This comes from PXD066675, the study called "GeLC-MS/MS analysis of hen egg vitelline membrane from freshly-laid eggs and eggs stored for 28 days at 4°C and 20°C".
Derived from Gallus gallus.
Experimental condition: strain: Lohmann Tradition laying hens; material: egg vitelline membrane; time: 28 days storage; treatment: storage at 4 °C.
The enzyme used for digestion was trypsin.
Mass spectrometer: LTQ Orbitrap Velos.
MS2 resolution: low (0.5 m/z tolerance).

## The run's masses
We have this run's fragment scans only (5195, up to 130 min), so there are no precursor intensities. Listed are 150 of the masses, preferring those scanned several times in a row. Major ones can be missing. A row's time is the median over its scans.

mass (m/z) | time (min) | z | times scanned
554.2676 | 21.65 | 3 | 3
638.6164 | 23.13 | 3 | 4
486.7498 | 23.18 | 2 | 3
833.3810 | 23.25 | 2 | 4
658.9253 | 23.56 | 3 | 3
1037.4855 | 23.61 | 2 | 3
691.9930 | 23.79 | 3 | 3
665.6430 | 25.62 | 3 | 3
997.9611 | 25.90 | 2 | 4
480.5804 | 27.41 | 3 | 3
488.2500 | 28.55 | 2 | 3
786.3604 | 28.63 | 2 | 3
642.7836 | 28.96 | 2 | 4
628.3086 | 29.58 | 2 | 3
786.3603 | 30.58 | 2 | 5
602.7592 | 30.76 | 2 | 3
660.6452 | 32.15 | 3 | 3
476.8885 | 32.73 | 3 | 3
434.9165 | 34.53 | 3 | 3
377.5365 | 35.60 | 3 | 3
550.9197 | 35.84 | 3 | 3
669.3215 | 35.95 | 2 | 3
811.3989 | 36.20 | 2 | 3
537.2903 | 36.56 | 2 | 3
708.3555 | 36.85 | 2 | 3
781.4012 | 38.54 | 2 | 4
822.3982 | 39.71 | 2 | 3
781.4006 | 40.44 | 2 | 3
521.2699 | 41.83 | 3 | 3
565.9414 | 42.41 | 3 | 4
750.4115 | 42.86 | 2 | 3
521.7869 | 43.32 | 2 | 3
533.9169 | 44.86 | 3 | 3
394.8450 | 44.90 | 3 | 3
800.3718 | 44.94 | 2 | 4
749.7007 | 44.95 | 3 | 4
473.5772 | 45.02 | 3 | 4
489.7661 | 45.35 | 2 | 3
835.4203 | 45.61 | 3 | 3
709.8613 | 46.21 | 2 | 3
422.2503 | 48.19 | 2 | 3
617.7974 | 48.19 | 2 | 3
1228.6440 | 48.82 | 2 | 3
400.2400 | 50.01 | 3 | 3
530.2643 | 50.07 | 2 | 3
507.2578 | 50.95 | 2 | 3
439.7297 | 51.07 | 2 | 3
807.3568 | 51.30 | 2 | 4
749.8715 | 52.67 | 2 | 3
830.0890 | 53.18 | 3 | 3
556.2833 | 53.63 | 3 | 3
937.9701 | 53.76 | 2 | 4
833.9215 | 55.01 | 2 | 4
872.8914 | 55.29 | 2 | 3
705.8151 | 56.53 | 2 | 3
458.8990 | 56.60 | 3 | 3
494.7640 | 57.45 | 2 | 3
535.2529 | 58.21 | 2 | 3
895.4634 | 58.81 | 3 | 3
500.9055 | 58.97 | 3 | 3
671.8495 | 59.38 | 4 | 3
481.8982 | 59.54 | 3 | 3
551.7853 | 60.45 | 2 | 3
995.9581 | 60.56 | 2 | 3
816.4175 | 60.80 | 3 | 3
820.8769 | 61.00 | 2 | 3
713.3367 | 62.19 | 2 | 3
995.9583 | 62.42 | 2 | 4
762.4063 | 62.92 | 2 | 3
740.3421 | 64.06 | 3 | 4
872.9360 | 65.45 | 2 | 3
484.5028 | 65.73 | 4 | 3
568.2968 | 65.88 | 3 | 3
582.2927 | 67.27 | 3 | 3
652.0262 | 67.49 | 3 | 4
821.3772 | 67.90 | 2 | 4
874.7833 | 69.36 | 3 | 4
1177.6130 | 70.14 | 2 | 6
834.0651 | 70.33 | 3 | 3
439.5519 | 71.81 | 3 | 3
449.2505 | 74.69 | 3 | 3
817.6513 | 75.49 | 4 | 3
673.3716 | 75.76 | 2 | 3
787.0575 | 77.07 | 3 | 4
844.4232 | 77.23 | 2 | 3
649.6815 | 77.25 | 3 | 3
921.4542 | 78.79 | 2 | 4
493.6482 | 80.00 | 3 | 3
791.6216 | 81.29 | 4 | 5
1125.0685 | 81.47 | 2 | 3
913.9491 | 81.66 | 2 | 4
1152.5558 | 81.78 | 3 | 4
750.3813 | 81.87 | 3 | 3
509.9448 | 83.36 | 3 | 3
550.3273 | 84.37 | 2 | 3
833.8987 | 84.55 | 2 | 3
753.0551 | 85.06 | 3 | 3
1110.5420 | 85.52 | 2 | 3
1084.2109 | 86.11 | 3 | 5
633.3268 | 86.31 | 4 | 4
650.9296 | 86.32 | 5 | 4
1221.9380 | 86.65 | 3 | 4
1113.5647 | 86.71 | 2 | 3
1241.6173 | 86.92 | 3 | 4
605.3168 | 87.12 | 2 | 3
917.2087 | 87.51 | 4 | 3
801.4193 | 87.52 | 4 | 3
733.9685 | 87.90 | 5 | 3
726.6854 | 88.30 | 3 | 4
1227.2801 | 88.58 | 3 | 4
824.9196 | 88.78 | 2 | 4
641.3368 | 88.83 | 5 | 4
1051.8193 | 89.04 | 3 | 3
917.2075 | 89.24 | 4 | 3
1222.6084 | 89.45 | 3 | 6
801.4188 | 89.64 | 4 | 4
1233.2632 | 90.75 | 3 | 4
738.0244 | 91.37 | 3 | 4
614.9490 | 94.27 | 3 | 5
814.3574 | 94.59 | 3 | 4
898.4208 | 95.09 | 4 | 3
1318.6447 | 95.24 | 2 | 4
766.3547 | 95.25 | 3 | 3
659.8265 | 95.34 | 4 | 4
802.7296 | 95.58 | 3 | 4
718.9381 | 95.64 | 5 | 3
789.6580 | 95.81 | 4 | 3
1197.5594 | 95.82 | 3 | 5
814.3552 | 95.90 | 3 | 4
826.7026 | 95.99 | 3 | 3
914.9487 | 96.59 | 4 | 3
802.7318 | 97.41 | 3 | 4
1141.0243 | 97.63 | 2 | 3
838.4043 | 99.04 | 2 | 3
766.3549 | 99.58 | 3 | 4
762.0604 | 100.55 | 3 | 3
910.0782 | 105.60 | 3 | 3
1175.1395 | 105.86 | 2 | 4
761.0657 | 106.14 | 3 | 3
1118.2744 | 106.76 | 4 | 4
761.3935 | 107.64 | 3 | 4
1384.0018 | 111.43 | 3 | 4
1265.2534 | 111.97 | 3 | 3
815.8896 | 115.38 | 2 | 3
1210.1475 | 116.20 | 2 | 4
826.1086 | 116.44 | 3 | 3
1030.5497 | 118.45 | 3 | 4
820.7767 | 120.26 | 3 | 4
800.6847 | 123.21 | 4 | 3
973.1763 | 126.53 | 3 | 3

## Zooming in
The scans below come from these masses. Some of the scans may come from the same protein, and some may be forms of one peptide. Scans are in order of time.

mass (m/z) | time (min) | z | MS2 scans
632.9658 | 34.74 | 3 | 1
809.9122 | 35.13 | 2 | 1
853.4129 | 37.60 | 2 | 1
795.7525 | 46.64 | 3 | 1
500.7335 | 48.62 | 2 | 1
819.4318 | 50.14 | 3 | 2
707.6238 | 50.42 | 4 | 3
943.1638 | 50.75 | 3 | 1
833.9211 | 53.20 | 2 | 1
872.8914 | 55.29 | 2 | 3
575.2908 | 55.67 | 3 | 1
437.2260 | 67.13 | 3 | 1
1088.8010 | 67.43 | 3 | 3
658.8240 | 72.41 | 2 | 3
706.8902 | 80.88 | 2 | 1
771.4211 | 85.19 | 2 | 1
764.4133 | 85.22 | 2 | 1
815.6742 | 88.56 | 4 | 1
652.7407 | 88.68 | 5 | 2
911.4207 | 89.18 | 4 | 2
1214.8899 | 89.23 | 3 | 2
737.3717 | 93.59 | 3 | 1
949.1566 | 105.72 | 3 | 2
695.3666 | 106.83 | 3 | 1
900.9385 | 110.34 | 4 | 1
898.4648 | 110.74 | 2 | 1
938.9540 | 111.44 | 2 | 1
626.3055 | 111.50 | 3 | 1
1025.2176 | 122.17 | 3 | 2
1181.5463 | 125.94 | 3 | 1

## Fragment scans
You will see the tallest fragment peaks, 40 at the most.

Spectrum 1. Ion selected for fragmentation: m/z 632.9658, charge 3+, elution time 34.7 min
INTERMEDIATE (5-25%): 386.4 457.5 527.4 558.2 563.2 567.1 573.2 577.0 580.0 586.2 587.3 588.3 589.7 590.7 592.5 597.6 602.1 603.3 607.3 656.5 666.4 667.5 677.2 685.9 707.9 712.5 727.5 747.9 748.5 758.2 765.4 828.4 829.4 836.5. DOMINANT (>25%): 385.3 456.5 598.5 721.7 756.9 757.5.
Interpreted peaks: 385.3: y3 | 386.4: y3 M+1 | 456.5: y4 | 457.5: y4 M+1 | 527.4: y5 | 567.1: y11++ or b6 | 656.5: y6 | 666.4: b7 | 721.7: b15++ | 727.5: y7 | 756.9: b16++ | 765.4: b8 | 828.4: y8
Candidate sequences:
1. HGEDAGVVC(cam)SGTAEAAPLR (high)

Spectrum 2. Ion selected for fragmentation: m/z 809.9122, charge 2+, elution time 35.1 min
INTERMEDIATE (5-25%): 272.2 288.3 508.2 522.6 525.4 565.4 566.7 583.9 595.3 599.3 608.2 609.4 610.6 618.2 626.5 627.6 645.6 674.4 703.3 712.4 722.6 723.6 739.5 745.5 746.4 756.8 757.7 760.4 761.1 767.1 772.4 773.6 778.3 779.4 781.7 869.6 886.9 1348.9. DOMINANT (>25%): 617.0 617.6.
Interpreted peaks: none
Candidate sequences: no reliable match

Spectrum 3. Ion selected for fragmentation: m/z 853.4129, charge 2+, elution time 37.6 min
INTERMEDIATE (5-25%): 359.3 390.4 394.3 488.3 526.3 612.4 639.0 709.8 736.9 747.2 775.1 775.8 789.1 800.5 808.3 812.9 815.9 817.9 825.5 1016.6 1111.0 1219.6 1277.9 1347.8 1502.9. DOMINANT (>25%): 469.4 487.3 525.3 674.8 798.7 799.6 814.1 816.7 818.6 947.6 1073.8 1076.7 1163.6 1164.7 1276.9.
Interpreted peaks: 359.3: b4 | 390.4: y3 | 469.4: y4-H2O | 487.3: y4 | 488.3: y4 M+1 | 612.4: b7-H2O | 639.0: y11++ | 674.8: y12++ | 947.6: y8 | 1076.7: y9 | 1163.6: y10 | 1164.7: y10 M+1 | 1219.6: b12 | 1276.9: y11 | 1277.9: y11 M+1 | 1347.8: y12 | 1502.9: b14
Candidate sequences:
1. GTEAALSEC(cam)TAKPWGK (high)

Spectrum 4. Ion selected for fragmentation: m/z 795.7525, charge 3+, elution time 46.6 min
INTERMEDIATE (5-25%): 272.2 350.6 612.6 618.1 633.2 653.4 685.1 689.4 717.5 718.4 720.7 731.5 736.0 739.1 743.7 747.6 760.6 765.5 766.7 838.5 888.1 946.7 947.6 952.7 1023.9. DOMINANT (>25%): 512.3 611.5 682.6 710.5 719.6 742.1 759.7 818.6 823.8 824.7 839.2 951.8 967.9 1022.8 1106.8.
Interpreted peaks: 512.3: y4 | 611.5: y5 | 612.6: y5 M+1 | 618.1: b12++ | 682.6: b13++ | 710.5: y6 | 719.6: b8 | 818.6: b9 | 823.8: y7 | 838.5: b16++ | 888.1: b17++ | 946.7: b10 | 951.8: y8 | 952.7: y8 M+1 | 967.9: y17++ | 1022.8: y9 | 1023.9: y9 M+1
Candidate sequences:
1. VAGSHPVAVQC(cam)QEAQLVVTVHR (high)

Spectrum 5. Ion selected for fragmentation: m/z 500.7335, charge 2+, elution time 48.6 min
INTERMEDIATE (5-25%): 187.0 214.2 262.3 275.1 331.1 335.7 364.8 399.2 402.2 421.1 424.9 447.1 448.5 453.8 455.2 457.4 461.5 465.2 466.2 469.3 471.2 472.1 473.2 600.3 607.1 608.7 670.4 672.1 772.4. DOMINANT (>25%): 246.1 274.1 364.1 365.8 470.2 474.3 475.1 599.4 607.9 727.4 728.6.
Interpreted peaks: 246.1: a2 | 262.3: y2 | 274.1: b2 | 331.1: b3 | 335.7: y6++ | 364.1: y7++ | 399.2: y3 | 402.2: b4 | 457.4: y8++ | 470.2: y4 | 471.2: y4 M+1 | 599.4: y5 | 600.3: y5 M+1 | 670.4: y6 | 727.4: y7 | 728.6: y7 M+1
Candidate sequences:
1. SWGAEAHSR (high)

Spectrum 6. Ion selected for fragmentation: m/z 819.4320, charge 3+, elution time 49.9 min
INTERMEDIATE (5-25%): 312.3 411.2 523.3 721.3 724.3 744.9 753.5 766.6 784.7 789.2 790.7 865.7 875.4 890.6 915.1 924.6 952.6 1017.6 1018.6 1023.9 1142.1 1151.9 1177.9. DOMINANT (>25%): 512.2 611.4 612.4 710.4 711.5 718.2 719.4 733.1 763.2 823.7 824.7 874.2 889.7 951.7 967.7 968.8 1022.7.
Compared with scan 4, the neutral mass is about 71.04 Da heavier. Shared peaks include that scan's y4, y5, y6, y7, y8, y9 and y17++. Moved by the same mass, divided by the ion's charge: that scan's b8 to 790.7 (b9 here), b9 to 889.7 (b10 here), b10 to 1017.6 (b11 here), b13++ to 718.2 (b14++ here), b16++ to 874.2 (b17++ here).
Interpreted peaks: 312.3: y2 | 411.2: y3 | 512.2: y4 | 523.3: b6 | 611.4: y5 | 612.4: y5 M+1 | 710.4: y6 | 711.5: y6 M+1 | 718.2: b14++ | 753.5: b15++ | 784.7: y13++ | 790.7: b9 | 823.7: y7 | 874.2: b17++ | 889.7: b10 | 890.6: b10 M+1 | 951.7: y8 | 952.6: y8 M+1 | 967.7: y17++ | 1017.6: b11 | 1018.6: b11 M+1 | 1022.7: y9 | 1151.9: y10 | 1177.9: b12
Candidate sequences:
1. AVAGSHPVAVQC(cam)QEAQLVVTVHR (high)

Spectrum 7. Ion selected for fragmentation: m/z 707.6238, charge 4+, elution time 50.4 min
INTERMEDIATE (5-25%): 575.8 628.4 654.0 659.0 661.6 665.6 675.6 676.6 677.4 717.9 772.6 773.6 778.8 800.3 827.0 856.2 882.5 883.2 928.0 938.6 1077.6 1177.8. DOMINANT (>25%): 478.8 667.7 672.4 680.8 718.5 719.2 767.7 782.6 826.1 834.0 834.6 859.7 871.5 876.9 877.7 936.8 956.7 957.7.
Interpreted peaks: 628.4: y6 | 676.6: b6 | 680.8: y21+++ | 718.5: y15++ or y22+++ | 772.6: y8 | 782.6: y16++ | 800.3: y24+++ | 826.1: y17++ | 834.0: y25+++ | 859.7: y9 | 876.9: y26+++ | 882.5: y18++ | 936.8: b18++ | 938.6: y10-H2O | 956.7: y10 | 957.7: y10 M+1 | 1177.8: b11
Candidate sequences:
1. AKETVM(ox)LGAFISKPSASHPSGSGTVVPR (high)

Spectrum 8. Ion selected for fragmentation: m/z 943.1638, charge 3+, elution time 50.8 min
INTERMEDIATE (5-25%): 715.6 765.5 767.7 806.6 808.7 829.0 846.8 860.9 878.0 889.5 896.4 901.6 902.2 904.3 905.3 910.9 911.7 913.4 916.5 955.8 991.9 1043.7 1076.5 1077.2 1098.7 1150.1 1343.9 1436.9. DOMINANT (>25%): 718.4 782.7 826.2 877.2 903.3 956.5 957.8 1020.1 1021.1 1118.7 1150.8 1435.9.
Same neutral mass as scan 7, at another charge and at about the same time. Shared peaks include scan 7's y10, y16++, y17++ and y26+++.
Interpreted peaks: 715.6: y7 | 718.4: y15++ or y22+++ | 782.7: y16++ | 826.2: y17++ | 877.2: y26+++ | 956.5: y10 | 991.9: y20++ | 1076.5: y22++ or y11-NH3 | 1150.1: y23++ | 1435.9: y15 | 1436.9: y15 M+1
Candidate sequences:
1. AKETVM(ox)LGAFISKPSASHPSGSGTVVPR (fairly high)

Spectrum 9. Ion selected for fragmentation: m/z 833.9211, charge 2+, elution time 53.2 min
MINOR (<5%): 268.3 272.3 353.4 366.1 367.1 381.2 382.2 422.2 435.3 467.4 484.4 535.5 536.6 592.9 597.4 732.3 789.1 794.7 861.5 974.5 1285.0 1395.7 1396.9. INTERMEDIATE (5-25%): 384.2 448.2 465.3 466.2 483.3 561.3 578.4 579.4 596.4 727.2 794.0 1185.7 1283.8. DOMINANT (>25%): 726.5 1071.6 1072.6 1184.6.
Interpreted peaks: 367.1: b4-NH3 | 384.2: b4 | 435.3: y3 | 465.3: b5-H2O | 483.3: b5 | 484.4: b5 M+1 | 536.6: y8++ | 578.4: b6-H2O | 579.4: b6-NH3 | 592.9: y9++ | 596.4: b6 | 597.4: b6 M+1 | 726.5: y12++ | 732.3: y5 | 861.5: y6 | 974.5: y7 | 1071.6: y8 | 1072.6: y8 M+1 | 1184.6: y9 | 1185.7: y9 M+1 | 1283.8: y10 | 1285.0: y10 M+1 | 1395.7: b12
Candidate sequences:
1. TNPAVIPIEC(cam)HYPR (high)

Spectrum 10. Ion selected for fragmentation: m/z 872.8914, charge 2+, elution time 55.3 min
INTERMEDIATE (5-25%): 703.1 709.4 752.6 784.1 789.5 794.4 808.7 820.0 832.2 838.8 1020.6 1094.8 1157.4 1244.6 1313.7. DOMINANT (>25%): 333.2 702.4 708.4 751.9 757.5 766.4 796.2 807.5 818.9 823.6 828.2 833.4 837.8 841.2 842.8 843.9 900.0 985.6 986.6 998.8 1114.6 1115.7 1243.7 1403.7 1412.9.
Interpreted peaks: 333.2: y3 | 702.4: y11++ | 708.4: y6 | 709.4: y6 M+1 | 751.9: y12++ | 985.6: y8 | 986.6: y8 M+1 | 1114.6: y9 | 1115.7: y9 M+1 | 1243.7: y10 | 1244.6: y10 M+1 | 1313.7: b10 | 1403.7: y11
Candidate sequences:
1. EIVC(cam)EENYM(ox)EVSVK (high)

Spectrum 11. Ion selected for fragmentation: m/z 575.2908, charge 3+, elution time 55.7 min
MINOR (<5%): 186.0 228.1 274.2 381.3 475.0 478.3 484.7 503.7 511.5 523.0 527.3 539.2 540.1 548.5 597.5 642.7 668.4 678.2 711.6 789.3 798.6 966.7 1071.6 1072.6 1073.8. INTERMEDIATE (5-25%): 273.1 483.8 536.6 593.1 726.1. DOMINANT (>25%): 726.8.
Interpreted peaks: 273.1: b2 | 536.6: y8++ | 540.1: b5 | 593.1: y9++ | 642.7: y10++ | 678.2: y11++ | 726.8: b12++ or y12++
Candidate sequences:
1. (cam)-TNPAVIPIEC(cam)HYPR (very low)

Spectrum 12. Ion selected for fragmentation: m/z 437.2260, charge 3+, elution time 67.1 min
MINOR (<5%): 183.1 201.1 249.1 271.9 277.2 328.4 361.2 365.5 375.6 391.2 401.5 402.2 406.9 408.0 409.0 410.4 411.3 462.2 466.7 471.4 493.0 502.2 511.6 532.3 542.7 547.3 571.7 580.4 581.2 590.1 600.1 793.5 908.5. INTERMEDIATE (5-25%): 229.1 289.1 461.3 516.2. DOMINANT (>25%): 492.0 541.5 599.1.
Interpreted peaks: 201.1: a2 | 229.1: b2 | 289.1: y2 | 461.3: y4 | 462.2: y4 M+1 | 492.0: y8++ | 511.6: b9++ | 541.5: y9++ | 590.1: y10-H2O++ | 599.1: y10++
Candidate sequences:
1. IDVFRFAGDNR (high)

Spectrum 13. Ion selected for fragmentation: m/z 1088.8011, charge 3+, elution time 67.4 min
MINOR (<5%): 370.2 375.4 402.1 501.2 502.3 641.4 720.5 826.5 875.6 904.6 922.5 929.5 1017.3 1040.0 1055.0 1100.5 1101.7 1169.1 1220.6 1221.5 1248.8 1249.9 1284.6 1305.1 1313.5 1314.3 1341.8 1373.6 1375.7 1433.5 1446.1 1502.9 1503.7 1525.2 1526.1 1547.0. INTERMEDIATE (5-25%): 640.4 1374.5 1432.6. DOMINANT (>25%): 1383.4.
Interpreted peaks: 402.1: b3 | 501.2: b4 | 502.3: b4 M+1 | 640.4: y6 | 641.4: y6 M+1 | 1248.8: b21++ | 1432.6: y25++
Candidate sequences:
1. NTWVPVEGSRDVC(cam)NC(cam)C(cam)ETGNC(cam)EPPALSR (fairly high)

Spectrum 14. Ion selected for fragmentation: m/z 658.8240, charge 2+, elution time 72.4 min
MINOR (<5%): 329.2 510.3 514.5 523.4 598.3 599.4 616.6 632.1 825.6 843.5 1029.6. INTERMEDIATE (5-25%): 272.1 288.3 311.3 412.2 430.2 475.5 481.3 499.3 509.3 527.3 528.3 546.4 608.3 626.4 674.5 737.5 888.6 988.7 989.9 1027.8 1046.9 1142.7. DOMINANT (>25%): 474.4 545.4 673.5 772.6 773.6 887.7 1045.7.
Interpreted peaks: none
Candidate sequences: no confident match

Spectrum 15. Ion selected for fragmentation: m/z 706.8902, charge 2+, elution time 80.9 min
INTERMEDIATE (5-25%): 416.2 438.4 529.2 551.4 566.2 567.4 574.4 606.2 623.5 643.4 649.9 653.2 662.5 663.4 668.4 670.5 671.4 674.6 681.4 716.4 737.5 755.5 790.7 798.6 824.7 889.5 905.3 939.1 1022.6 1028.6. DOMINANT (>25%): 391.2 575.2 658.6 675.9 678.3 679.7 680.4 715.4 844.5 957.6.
Interpreted peaks: 391.2: y3 | 438.4: b5-H2O | 551.4: b6-H2O | 670.5: a7 | 678.3: y13++ | 680.4: b7-H2O | 681.4: b7-H2O M+1 | 715.4: y7 | 716.4: y7 M+1 | 737.5: b8-H2O | 755.5: b8 | 844.5: y8 | 957.6: y9 | 1022.6: b11 | 1028.6: y10
Candidate sequences:
1. GTILALEGPGISER (high)

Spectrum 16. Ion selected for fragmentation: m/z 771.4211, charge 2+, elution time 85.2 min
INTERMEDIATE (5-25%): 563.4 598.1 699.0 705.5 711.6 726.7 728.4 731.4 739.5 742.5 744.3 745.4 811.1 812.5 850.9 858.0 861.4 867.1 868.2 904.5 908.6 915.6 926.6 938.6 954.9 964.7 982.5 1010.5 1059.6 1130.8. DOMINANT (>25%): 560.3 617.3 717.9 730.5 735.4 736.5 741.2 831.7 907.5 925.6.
Interpreted peaks: 560.3: y5 | 617.3: y6 | 711.6: b7 | 730.5: y7 | 731.4: y7 M+1 | 812.5: b8 | 831.7: y8 | 907.5: b9-H2O | 925.6: b9 | 926.6: b9 M+1 | 964.7: b10-H2O | 982.5: b10 | 1059.6: y10 | 1130.8: y11
Candidate sequences:
1. LINAADLTLGPAAC(pam)K (medium)

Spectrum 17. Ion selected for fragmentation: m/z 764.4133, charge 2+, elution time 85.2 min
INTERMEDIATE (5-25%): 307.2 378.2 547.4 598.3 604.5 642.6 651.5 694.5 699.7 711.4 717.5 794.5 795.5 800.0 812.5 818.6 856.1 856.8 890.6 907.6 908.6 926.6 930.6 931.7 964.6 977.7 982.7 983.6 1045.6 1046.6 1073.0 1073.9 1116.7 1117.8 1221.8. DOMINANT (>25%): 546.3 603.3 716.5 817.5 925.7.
Interpreted peaks: 307.2: y2 | 378.2: y3 | 546.3: y5 | 547.4: y5 M+1 | 598.3: b6 | 603.3: y6 | 604.5: y6 M+1 | 642.6: y13-H2O++ | 651.5: y13++ | 694.5: b7-NH3 | 711.4: b7 | 716.5: y7 | 717.5: y7 M+1 | 794.5: b8-H2O | 812.5: b8 | 817.5: y8 | 818.6: y8 M+1 | 907.6: b9-H2O | 925.7: b9 | 926.6: b9 M+1 | 930.6: y9 | 931.7: y9 M+1 | 964.6: b10-H2O | 982.7: b10 | 983.6: b10 M+1 | 1045.6: y10 | 1046.6: y10 M+1 | 1116.7: y11 | 1117.8: y11 M+1 | 1221.8: b13
Candidate sequences:
1. LINAADLTLGPAAC(cam)K (high)

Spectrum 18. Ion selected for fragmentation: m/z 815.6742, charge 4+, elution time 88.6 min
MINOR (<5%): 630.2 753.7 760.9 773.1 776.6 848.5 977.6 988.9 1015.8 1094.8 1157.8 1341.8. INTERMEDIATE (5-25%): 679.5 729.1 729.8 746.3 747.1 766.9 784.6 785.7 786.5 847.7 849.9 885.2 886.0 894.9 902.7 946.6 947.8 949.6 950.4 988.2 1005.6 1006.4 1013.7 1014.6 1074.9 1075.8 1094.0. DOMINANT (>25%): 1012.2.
Interpreted peaks: 630.2: y11++ | 679.5: y12++ | 729.1: y13++ | 776.6: b8 | 785.7: y14++ | 847.7: b9 | 849.9: y15++ | 885.2: y16++ | 902.7: b17++ | 946.6: b10 | 947.8: b10 M+1 | 949.6: y17++ | 988.2: y26+++ | 1013.7: y18++ | 1074.9: b11 | 1075.8: b11 M+1 | 1094.0: y19++
Candidate sequences:
1. AVAGSH(cam)PVAVQC(cam)QEAQLVVTVHRDLFGTGR (very low)
2. (cam)-AVAGSHPVAVQC(cam)QEAQLVVTVHRDLFGTGR (very low)

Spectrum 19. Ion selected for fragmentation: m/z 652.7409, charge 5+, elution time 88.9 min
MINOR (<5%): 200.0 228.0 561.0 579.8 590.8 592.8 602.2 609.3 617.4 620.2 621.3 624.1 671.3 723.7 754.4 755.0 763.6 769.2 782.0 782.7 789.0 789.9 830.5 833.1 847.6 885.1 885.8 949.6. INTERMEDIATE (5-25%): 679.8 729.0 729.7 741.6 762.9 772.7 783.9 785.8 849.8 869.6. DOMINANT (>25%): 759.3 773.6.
Interpreted peaks: 200.0: a2 | 228.0: b2 | 729.7: y19+++ | 759.3: b8-NH3 | 773.6: b15-NH3++ | 782.0: b15++ | 785.8: y14++ | 849.8: y15++ | 885.1: y16++ | 949.6: y17++
Candidate sequences:
1. (cam)-AVAGSHPVAVQC(cam)QEAQLVVTVHRDLFGTGR (very low)
2. AVAGSH(cam)PVAVQC(cam)QEAQLVVTVHRDLFGTGR (very low)

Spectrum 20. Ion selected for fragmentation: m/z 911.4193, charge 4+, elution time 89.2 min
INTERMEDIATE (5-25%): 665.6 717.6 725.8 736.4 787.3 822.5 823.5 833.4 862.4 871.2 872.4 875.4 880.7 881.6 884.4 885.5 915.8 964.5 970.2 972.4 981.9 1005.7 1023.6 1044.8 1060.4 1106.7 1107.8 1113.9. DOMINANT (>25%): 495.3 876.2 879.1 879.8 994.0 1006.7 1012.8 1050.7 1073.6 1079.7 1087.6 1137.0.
Interpreted peaks: 495.3: y4 | 665.6: y6 | 717.6: b15++ | 736.4: y7 | 787.3: b23+++ | 822.5: b17++ | 915.8: b18++ | 1012.8: b30+++ | 1023.6: y10 | 1137.0: b22++
Candidate sequences:
1. ALSAPHGAHFGQGSDPIWLDDVSC(cam)TGTEAGLSTC(cam)K (fairly high)

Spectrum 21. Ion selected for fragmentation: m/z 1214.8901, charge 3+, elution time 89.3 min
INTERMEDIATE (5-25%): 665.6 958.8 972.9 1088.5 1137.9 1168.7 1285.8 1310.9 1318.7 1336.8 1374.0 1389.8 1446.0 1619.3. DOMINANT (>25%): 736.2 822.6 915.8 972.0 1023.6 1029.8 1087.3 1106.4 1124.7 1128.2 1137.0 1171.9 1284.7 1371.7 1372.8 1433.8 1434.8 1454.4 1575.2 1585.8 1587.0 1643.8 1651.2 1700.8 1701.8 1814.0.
The same neutral mass as scan 20, at another charge and at about the same time. The peaks in common include that scan's b17++, b18++, b22++, y6 and y10.
Interpreted peaks: 665.6: y6 | 736.2: y14++ | 822.6: b17++ | 915.8: b18++ | 972.0: b19++ | 1023.6: y10 | 1029.8: b20++ | 1087.3: b21++ | 1124.7: y11 | 1137.0: b22++ | 1284.7: y12 | 1285.8: y12 M+1 | 1310.9: b25++ | 1318.7: b14 | 1371.7: y13 | 1372.8: y13 M+1 | 1389.8: b27++ | 1433.8: b15 | 1434.8: b15 M+1 | 1454.4: b28++ | 1575.2: b31++ | 1585.8: y15 | 1643.8: b17 | 1651.2: y31++ | 1700.8: y16 | 1701.8: y16 M+1 | 1814.0: y17
Candidate sequences:
1. ALSAPHGAHFGQGSDPIWLDDVSC(cam)TGTEAGLSTC(cam)K (fairly high)

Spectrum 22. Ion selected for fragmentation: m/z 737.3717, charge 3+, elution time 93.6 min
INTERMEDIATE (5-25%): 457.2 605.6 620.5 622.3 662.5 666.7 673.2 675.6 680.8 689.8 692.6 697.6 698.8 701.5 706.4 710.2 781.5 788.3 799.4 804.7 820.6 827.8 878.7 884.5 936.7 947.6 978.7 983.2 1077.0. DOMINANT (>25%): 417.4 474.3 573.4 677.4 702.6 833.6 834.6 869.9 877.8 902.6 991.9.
Interpreted peaks: 417.4: y7++ | 457.2: y4-NH3 | 474.3: y4 | 573.4: y5 | 689.8: b12++ | 706.4: y12++ | 781.5: b7-H2O | 799.4: b7 | 833.6: y7 | 834.6: y7 M+1 | 884.5: y15++ | 947.6: y8 | 991.9: y17++
Candidate sequences:
1. EVDVEKVSTFENPYVDAIR (high)

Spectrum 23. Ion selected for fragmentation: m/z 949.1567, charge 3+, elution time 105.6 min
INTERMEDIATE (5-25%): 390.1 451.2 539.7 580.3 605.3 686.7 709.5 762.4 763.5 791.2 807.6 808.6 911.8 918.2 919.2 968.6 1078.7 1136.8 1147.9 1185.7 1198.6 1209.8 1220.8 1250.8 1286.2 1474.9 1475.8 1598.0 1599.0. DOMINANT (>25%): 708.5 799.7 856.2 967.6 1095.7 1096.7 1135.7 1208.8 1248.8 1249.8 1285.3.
Interpreted peaks: 451.2: y3 | 580.3: y4 | 686.7: y10++ | 708.5: y5 | 709.5: y5 M+1 | 762.4: b6 | 799.7: y12++ | 807.6: y6 | 808.6: y6 M+1 | 856.2: y13++ | 911.8: y21+++ | 967.6: y7 | 968.6: y7 M+1 | 1095.7: y8 | 1096.7: y8 M+1 | 1135.7: b9 | 1136.8: b9 M+1 | 1198.6: b19++ | 1208.8: y9 | 1209.8: y9 M+1 | 1248.8: b10 | 1285.3: y20++ | 1474.9: b12 | 1598.0: y12 | 1599.0: y12 M+1
Candidate sequences:
1. LYAEERYPILPEYLQC(cam)VKELYR (high)

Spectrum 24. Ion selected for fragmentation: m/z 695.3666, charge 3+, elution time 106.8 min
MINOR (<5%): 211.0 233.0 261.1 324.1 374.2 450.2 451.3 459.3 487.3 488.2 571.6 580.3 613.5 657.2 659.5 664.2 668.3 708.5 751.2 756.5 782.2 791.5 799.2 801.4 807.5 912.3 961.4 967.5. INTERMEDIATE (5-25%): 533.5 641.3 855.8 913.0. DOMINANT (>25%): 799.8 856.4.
Relative to scan 23, the neutral mass is about 761.37 Da lighter. Shared peaks include scan 23's y4, y5, y7, y12++ and y13++. Moved by the same mass: scan 23's b9 to 374.2 (b3 here), b10 to 487.3 (b4 here).
Interpreted peaks: 374.2: b3 | 459.3: a4 | 487.3: b4 | 488.2: b4 M+1 | 533.5: y12+++ | 580.3: y4 | 641.3: y15+++ | 708.5: y5 | 751.2: y11++ | 799.8: y12++ | 856.4: y13++ | 913.0: y14++ | 967.5: y7
Candidate sequences:
1. YPILPEYLQC(cam)VKELYR (fairly high)

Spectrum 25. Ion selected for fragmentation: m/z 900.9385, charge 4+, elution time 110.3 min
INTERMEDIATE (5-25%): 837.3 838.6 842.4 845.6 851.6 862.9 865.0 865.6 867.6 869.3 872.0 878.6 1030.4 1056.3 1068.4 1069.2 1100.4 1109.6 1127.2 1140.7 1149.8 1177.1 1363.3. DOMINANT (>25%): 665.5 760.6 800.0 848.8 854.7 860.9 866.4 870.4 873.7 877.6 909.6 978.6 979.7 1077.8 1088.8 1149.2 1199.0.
Interpreted peaks: none
Candidate sequences: no confident match

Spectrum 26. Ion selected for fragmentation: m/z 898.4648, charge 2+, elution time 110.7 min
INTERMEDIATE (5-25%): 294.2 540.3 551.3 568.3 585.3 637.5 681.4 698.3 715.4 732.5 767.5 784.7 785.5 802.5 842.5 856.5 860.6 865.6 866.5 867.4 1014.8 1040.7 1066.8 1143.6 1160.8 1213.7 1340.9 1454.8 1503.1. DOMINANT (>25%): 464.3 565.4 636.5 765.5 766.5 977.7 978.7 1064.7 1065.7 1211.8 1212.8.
Interpreted peaks: 294.2: y2 | 464.3: y4 | 565.4: y5 | 568.3: b5-NH3 | 585.3: b5 | 636.5: y6 | 637.5: y6 M+1 | 715.4: b6-NH3 | 732.5: b6 | 765.5: y7 | 766.5: y7 M+1 | 802.5: b7-NH3 | 860.6: y8-H2O | 977.7: y9 | 978.7: y9 M+1 | 1064.7: y10 | 1065.7: y10 M+1 | 1143.6: b10-NH3 | 1211.8: y11 | 1212.8: y11 M+1 | 1340.9: y12 | 1454.8: y13
Candidate sequences:
1. LNNNEFSVLEATGIFK (high)

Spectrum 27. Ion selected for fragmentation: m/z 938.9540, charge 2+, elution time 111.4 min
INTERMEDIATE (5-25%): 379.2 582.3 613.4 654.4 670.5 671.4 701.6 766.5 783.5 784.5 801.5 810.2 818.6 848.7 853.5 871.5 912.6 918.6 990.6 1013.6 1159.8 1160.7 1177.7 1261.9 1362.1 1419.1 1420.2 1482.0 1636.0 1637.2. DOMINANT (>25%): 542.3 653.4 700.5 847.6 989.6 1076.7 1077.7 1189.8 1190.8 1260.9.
Interpreted peaks: 379.2: y3 | 542.3: y4 | 613.4: y5 | 670.5: b7-H2O | 671.4: b7-NH3 | 700.5: y6 | 701.6: y6 M+1 | 783.5: b8-H2O | 784.5: b8-NH3 | 801.5: b8 | 818.6: y16++ | 847.6: y7 | 848.7: y7 M+1 | 871.5: b9-NH3 | 918.6: y8 | 989.6: y9 | 990.6: y9 M+1 | 1013.6: b11-NH3 | 1076.7: y10 | 1077.7: y10 M+1 | 1159.8: b12-H2O | 1160.7: b12-NH3 | 1177.7: b12 | 1189.8: y11 | 1190.8: y11 M+1 | 1260.9: y12 | 1261.9: y12 M+1 | 1482.0: b15-NH3 | 1636.0: y16 | 1637.2: y16 M+1
Candidate sequences:
1. QLGC(cam)GTALSAAFSAYFGR (high)

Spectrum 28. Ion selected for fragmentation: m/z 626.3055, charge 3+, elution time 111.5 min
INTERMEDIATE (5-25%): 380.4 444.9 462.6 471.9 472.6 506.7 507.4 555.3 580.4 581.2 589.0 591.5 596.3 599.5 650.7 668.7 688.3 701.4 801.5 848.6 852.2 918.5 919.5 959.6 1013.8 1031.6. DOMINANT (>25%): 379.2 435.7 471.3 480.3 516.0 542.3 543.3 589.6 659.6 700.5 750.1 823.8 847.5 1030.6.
The same neutral mass as scan 27, at another charge and at about the same time. The peaks in common include that scan's b8, y3, y4, y6, y7 and y8.
Interpreted peaks: 379.2: y3 | 380.4: y3 M+1 | 435.7: b9-H2O++ | 444.9: b9++ | 471.3: b10-H2O++ | 480.3: b10++ | 516.0: b11++ | 542.3: y4 | 543.3: y4 M+1 | 580.4: b12-H2O++ | 589.6: b12++ | 659.6: b14-H2O++ | 668.7: b14++ | 688.3: b7 | 700.5: y6 | 701.4: y6 M+1 | 750.1: b15++ | 801.5: b8 | 823.8: b16++ | 847.5: y7 | 848.6: y7 M+1 | 852.2: b17++ | 918.5: y8 | 919.5: y8 M+1 | 959.6: b10 | 1030.6: b11 | 1031.6: b11 M+1
Candidate sequences:
1. QLGC(cam)GTALSAAFSAYFGR (fairly high)

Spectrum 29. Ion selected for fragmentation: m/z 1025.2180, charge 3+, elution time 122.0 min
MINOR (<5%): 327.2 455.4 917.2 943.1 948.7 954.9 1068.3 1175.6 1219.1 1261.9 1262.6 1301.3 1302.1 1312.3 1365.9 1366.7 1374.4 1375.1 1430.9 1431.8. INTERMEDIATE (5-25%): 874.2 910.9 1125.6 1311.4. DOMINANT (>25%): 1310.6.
Interpreted peaks: 327.2: b3 | 874.2: y15++ | 1125.6: y20++ | 1310.6: y24++ or b13-NH3 | 1374.4: y25++
Candidate sequences:
1. NVLQPSSVDSQTAMVLVNAIVFKGLWEK (low)

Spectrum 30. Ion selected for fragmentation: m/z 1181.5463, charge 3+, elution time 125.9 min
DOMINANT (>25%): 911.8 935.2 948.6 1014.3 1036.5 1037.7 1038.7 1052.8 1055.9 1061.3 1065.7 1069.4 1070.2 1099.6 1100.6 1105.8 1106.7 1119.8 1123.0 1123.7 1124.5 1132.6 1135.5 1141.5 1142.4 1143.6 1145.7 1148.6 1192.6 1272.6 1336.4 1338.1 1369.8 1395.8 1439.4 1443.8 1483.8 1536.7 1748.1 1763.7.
Interpreted peaks: none
Candidate sequences: not identified

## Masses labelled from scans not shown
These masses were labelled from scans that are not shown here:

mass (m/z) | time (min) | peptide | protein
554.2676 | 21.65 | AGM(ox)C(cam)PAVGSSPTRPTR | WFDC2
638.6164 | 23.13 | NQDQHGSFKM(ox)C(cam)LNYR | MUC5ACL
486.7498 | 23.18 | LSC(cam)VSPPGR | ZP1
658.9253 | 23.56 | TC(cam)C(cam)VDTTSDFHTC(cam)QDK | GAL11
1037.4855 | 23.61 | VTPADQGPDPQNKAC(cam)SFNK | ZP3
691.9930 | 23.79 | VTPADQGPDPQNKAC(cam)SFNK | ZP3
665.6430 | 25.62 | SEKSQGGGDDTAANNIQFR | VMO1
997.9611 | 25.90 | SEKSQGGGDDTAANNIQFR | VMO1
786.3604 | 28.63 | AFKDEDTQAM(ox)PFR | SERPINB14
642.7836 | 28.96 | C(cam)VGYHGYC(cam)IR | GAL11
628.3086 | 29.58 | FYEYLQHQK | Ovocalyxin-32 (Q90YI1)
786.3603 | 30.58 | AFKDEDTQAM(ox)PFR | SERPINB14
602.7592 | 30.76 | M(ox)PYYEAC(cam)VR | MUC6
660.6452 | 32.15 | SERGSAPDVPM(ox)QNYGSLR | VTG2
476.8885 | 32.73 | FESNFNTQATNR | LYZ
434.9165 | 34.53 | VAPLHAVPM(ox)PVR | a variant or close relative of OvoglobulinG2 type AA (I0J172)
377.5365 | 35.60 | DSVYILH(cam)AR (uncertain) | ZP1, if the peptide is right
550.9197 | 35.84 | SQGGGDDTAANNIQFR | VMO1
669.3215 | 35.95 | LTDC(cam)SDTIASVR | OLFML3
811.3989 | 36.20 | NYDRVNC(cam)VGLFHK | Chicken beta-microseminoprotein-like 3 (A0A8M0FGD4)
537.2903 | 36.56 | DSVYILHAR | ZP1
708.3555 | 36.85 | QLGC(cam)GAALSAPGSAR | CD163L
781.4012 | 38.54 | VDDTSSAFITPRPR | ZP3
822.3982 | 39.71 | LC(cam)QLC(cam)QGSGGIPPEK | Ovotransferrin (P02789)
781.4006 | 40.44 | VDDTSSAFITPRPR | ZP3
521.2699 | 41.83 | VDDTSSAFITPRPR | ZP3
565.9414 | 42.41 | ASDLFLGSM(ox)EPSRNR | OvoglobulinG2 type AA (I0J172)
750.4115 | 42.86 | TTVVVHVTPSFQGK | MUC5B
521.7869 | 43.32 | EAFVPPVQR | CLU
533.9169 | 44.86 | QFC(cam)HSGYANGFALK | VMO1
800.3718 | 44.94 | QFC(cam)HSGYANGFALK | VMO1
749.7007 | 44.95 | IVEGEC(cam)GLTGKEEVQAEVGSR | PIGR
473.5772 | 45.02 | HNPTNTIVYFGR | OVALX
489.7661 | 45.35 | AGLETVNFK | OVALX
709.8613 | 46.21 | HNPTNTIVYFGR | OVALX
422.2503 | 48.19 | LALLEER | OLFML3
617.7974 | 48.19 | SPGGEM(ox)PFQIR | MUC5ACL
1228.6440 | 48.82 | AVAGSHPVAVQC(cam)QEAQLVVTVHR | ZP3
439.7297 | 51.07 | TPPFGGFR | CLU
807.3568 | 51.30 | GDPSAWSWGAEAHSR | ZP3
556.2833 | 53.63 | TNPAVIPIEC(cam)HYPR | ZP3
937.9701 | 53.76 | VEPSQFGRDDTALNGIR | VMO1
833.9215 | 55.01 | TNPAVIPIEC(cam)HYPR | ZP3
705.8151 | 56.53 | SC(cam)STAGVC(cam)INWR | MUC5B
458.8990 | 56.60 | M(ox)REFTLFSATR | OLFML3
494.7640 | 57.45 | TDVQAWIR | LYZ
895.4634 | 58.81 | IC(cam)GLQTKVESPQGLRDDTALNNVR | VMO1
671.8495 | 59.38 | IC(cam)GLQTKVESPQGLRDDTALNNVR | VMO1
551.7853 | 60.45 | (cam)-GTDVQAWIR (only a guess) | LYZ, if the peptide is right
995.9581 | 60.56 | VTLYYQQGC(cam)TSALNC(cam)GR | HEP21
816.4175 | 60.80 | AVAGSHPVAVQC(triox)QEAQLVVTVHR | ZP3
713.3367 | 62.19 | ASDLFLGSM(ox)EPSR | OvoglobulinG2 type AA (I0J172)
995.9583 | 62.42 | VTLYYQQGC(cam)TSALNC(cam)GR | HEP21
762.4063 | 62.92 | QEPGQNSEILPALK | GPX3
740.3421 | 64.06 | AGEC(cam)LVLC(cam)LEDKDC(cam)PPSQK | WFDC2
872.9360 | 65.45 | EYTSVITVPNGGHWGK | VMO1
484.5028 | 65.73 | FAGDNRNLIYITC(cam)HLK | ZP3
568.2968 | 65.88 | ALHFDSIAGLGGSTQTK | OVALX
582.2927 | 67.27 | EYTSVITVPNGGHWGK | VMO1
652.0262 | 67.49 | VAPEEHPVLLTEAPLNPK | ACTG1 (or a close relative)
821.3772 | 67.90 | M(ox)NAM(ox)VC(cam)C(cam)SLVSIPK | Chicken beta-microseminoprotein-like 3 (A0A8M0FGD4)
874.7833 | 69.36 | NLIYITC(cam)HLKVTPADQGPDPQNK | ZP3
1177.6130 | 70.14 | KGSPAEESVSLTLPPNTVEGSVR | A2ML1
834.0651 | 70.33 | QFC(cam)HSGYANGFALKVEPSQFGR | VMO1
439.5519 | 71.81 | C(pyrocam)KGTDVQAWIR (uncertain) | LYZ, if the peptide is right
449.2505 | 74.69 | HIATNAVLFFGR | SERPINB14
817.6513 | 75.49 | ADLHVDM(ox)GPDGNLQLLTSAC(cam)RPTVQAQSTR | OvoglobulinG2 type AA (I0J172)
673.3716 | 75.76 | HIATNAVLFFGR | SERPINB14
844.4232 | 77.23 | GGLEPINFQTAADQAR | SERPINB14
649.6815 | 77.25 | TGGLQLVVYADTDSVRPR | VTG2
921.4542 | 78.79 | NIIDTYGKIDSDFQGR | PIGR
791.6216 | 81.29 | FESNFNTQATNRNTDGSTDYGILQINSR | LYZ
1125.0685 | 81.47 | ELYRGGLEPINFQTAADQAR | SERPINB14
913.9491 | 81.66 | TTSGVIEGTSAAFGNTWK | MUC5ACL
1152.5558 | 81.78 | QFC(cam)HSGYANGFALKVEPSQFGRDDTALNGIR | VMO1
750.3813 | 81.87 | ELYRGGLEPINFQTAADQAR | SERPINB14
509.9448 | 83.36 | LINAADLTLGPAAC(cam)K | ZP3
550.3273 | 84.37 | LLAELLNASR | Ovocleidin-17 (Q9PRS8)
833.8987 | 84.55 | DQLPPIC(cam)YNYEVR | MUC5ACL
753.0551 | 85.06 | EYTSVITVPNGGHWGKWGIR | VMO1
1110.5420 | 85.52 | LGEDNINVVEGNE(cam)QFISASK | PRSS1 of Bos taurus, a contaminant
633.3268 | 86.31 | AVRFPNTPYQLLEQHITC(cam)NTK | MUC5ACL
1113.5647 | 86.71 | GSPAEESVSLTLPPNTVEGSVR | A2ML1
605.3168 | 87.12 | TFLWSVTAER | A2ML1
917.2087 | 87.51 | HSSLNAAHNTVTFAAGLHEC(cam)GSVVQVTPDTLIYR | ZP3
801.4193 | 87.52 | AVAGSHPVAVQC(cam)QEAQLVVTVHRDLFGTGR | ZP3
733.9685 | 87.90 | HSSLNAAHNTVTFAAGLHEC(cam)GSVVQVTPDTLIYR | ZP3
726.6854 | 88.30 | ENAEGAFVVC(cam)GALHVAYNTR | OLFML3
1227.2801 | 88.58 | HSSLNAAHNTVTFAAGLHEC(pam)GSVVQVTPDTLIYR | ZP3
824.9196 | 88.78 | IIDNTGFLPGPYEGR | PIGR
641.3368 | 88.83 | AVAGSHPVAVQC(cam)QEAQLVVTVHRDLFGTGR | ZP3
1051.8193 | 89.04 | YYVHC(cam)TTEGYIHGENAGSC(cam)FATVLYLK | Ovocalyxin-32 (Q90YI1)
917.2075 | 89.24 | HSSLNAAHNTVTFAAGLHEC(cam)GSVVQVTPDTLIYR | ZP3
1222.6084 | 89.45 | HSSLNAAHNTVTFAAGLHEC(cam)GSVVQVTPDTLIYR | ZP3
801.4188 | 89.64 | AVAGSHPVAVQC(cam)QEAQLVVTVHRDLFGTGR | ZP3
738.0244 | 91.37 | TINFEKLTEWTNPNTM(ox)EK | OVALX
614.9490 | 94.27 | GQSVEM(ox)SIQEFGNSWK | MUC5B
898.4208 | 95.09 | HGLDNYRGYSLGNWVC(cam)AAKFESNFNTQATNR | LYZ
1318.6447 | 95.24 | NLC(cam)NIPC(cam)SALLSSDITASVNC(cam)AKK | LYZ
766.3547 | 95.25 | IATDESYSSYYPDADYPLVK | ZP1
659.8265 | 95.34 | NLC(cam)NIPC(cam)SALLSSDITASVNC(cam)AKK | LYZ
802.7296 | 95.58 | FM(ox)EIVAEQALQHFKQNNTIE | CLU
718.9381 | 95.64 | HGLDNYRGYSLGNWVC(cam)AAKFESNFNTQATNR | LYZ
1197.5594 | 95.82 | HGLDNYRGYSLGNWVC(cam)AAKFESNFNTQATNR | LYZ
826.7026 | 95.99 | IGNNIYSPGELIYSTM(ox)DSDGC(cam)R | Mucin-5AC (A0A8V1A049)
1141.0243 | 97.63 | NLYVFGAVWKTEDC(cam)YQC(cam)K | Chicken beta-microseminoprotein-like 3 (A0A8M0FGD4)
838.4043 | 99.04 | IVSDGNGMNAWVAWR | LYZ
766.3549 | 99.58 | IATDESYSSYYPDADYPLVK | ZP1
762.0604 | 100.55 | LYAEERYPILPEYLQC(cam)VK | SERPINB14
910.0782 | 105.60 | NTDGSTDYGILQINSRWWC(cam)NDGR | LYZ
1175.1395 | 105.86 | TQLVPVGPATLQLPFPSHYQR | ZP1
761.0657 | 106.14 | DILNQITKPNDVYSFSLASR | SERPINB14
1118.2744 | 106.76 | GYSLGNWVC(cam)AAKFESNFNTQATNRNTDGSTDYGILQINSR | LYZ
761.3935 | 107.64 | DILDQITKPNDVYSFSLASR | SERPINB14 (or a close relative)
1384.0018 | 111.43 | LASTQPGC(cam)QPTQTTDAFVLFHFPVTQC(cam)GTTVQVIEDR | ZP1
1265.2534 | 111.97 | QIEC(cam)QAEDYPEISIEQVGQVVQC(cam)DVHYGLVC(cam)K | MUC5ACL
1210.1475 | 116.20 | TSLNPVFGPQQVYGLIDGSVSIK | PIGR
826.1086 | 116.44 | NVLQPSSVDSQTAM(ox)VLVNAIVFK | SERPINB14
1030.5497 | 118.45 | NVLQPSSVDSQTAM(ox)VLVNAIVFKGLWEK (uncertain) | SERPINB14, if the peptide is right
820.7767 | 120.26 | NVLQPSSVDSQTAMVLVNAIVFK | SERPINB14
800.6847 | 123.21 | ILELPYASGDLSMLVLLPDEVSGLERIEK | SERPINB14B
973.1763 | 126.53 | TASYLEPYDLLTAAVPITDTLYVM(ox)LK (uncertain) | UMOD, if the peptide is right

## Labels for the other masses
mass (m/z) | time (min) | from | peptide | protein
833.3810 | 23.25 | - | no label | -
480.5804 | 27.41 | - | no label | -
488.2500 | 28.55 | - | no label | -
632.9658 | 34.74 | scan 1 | HGEDAGVVC(cam)SGTAEAAPLR | CD163L
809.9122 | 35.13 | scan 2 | no label | -
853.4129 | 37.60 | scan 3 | GTEAALSEC(cam)TAKPWGK | CD163L
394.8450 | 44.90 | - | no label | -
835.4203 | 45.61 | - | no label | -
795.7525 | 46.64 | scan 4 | VAGSHPVAVQC(cam)QEAQLVVTVHR | ZP3
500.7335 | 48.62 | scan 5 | SWGAEAHSR | ZP3
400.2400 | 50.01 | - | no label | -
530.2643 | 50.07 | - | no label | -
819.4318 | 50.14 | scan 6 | AVAGSHPVAVQC(cam)QEAQLVVTVHR | ZP3
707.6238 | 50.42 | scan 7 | AKETVM(ox)LGAFISKPSASHPSGSGTVVPR | Long intergenic non-protein coding RNA 954 (A0A8V0XAA5)
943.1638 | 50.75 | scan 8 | AKETVM(ox)LGAFISKPSASHPSGSGTVVPR | Long intergenic non-protein coding RNA 954 (A0A8V0XAA5)
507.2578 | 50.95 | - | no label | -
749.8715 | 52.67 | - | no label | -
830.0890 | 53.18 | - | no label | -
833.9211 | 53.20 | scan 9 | TNPAVIPIEC(cam)HYPR | ZP3
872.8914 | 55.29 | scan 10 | EIVC(cam)EENYM(ox)EVSVK | Long intergenic non-protein coding RNA 954 (A0A8V0XAA5)
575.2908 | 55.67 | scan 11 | (cam)-TNPAVIPIEC(cam)HYPR (only a guess) | ZP3, if the peptide is right
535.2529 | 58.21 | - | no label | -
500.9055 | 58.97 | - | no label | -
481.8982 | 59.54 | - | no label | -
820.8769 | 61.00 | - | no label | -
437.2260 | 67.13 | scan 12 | IDVFRFAGDNR | ZP3
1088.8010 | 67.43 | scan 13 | NTWVPVEGSRDVC(cam)NC(cam)C(cam)ETGNC(cam)EPPALSR | ZP3
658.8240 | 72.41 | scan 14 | no label | -
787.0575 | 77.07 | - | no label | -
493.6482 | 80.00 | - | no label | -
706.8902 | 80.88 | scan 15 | GTILALEGPGISER | THBS2
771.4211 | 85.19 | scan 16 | LINAADLTLGPAAC(pam)K (uncertain) | ZP3, if the peptide is right
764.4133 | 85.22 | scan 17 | LINAADLTLGPAAC(cam)K | ZP3
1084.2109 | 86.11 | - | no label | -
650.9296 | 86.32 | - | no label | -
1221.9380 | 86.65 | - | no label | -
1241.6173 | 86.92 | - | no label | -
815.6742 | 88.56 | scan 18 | AVAGSH(cam)PVAVQC(cam)QEAQLVVTVHRDLFGTGR (only a guess) | ZP3, if the peptide is right
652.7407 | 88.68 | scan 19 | (cam)-AVAGSHPVAVQC(cam)QEAQLVVTVHRDLFGTGR (only a guess) | ZP3, if the peptide is right
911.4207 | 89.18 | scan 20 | ALSAPHGAHFGQGSDPIWLDDVSC(cam)TGTEAGLSTC(cam)K | CD163L
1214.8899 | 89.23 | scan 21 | ALSAPHGAHFGQGSDPIWLDDVSC(cam)TGTEAGLSTC(cam)K | CD163L
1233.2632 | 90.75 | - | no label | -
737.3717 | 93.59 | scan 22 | EVDVEKVSTFENPYVDAIR | GNAQ
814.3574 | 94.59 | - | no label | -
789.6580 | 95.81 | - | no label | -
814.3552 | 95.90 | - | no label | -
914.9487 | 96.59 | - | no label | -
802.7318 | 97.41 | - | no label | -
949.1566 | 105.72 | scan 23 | LYAEERYPILPEYLQC(cam)VKELYR | SERPINB14
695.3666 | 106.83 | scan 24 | YPILPEYLQC(cam)VKELYR | SERPINB14
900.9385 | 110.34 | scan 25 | no label | -
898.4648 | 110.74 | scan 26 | LNNNEFSVLEATGIFK | SLIT2
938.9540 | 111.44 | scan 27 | QLGC(cam)GTALSAAFSAYFGR | CD163L
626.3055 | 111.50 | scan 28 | QLGC(cam)GTALSAAFSAYFGR | CD163L
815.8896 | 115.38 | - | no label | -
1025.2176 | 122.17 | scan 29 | NVLQPSSVDSQTAMVLVNAIVFKGLWEK (uncertain) | SERPINB14, if the peptide is right
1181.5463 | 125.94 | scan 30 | no label | -

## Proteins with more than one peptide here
- Scans 1, 3, 20, 21, 27 and 28: 4 peptides of Soluble scavenger receptor cysteine-rich domain-containing protein SSC5D (CD163L, A0A8V0XR98). These scans cover residues 193-210, 224-239, 307-341 and 892-910 of its 1012 residues.
- Scans 4, 5, 6, 9, 12, 13 and 17: 7 peptides of Zona pellucida sperm-binding protein 3 (ZP3, P79762). These scans cover residues 38-69, 77-91, 143-156, 278-288 and 320-347 of its 437 residues. Scans 11, 16, 18 and 19 may belong here too.
- Scans 7, 8 and 10: 2 peptides of Long intergenic non-protein coding RNA 954 (LINC00954, A0A8V0XAA5). These scans cover residues 140-153 and 701-728 of its 911 residues.
- Scans 23 and 24: 2 peptides of Ovalbumin (SERPINB14, P01012). These scans cover residues 106-127 of its 386 residues. Scan 29 may belong here too.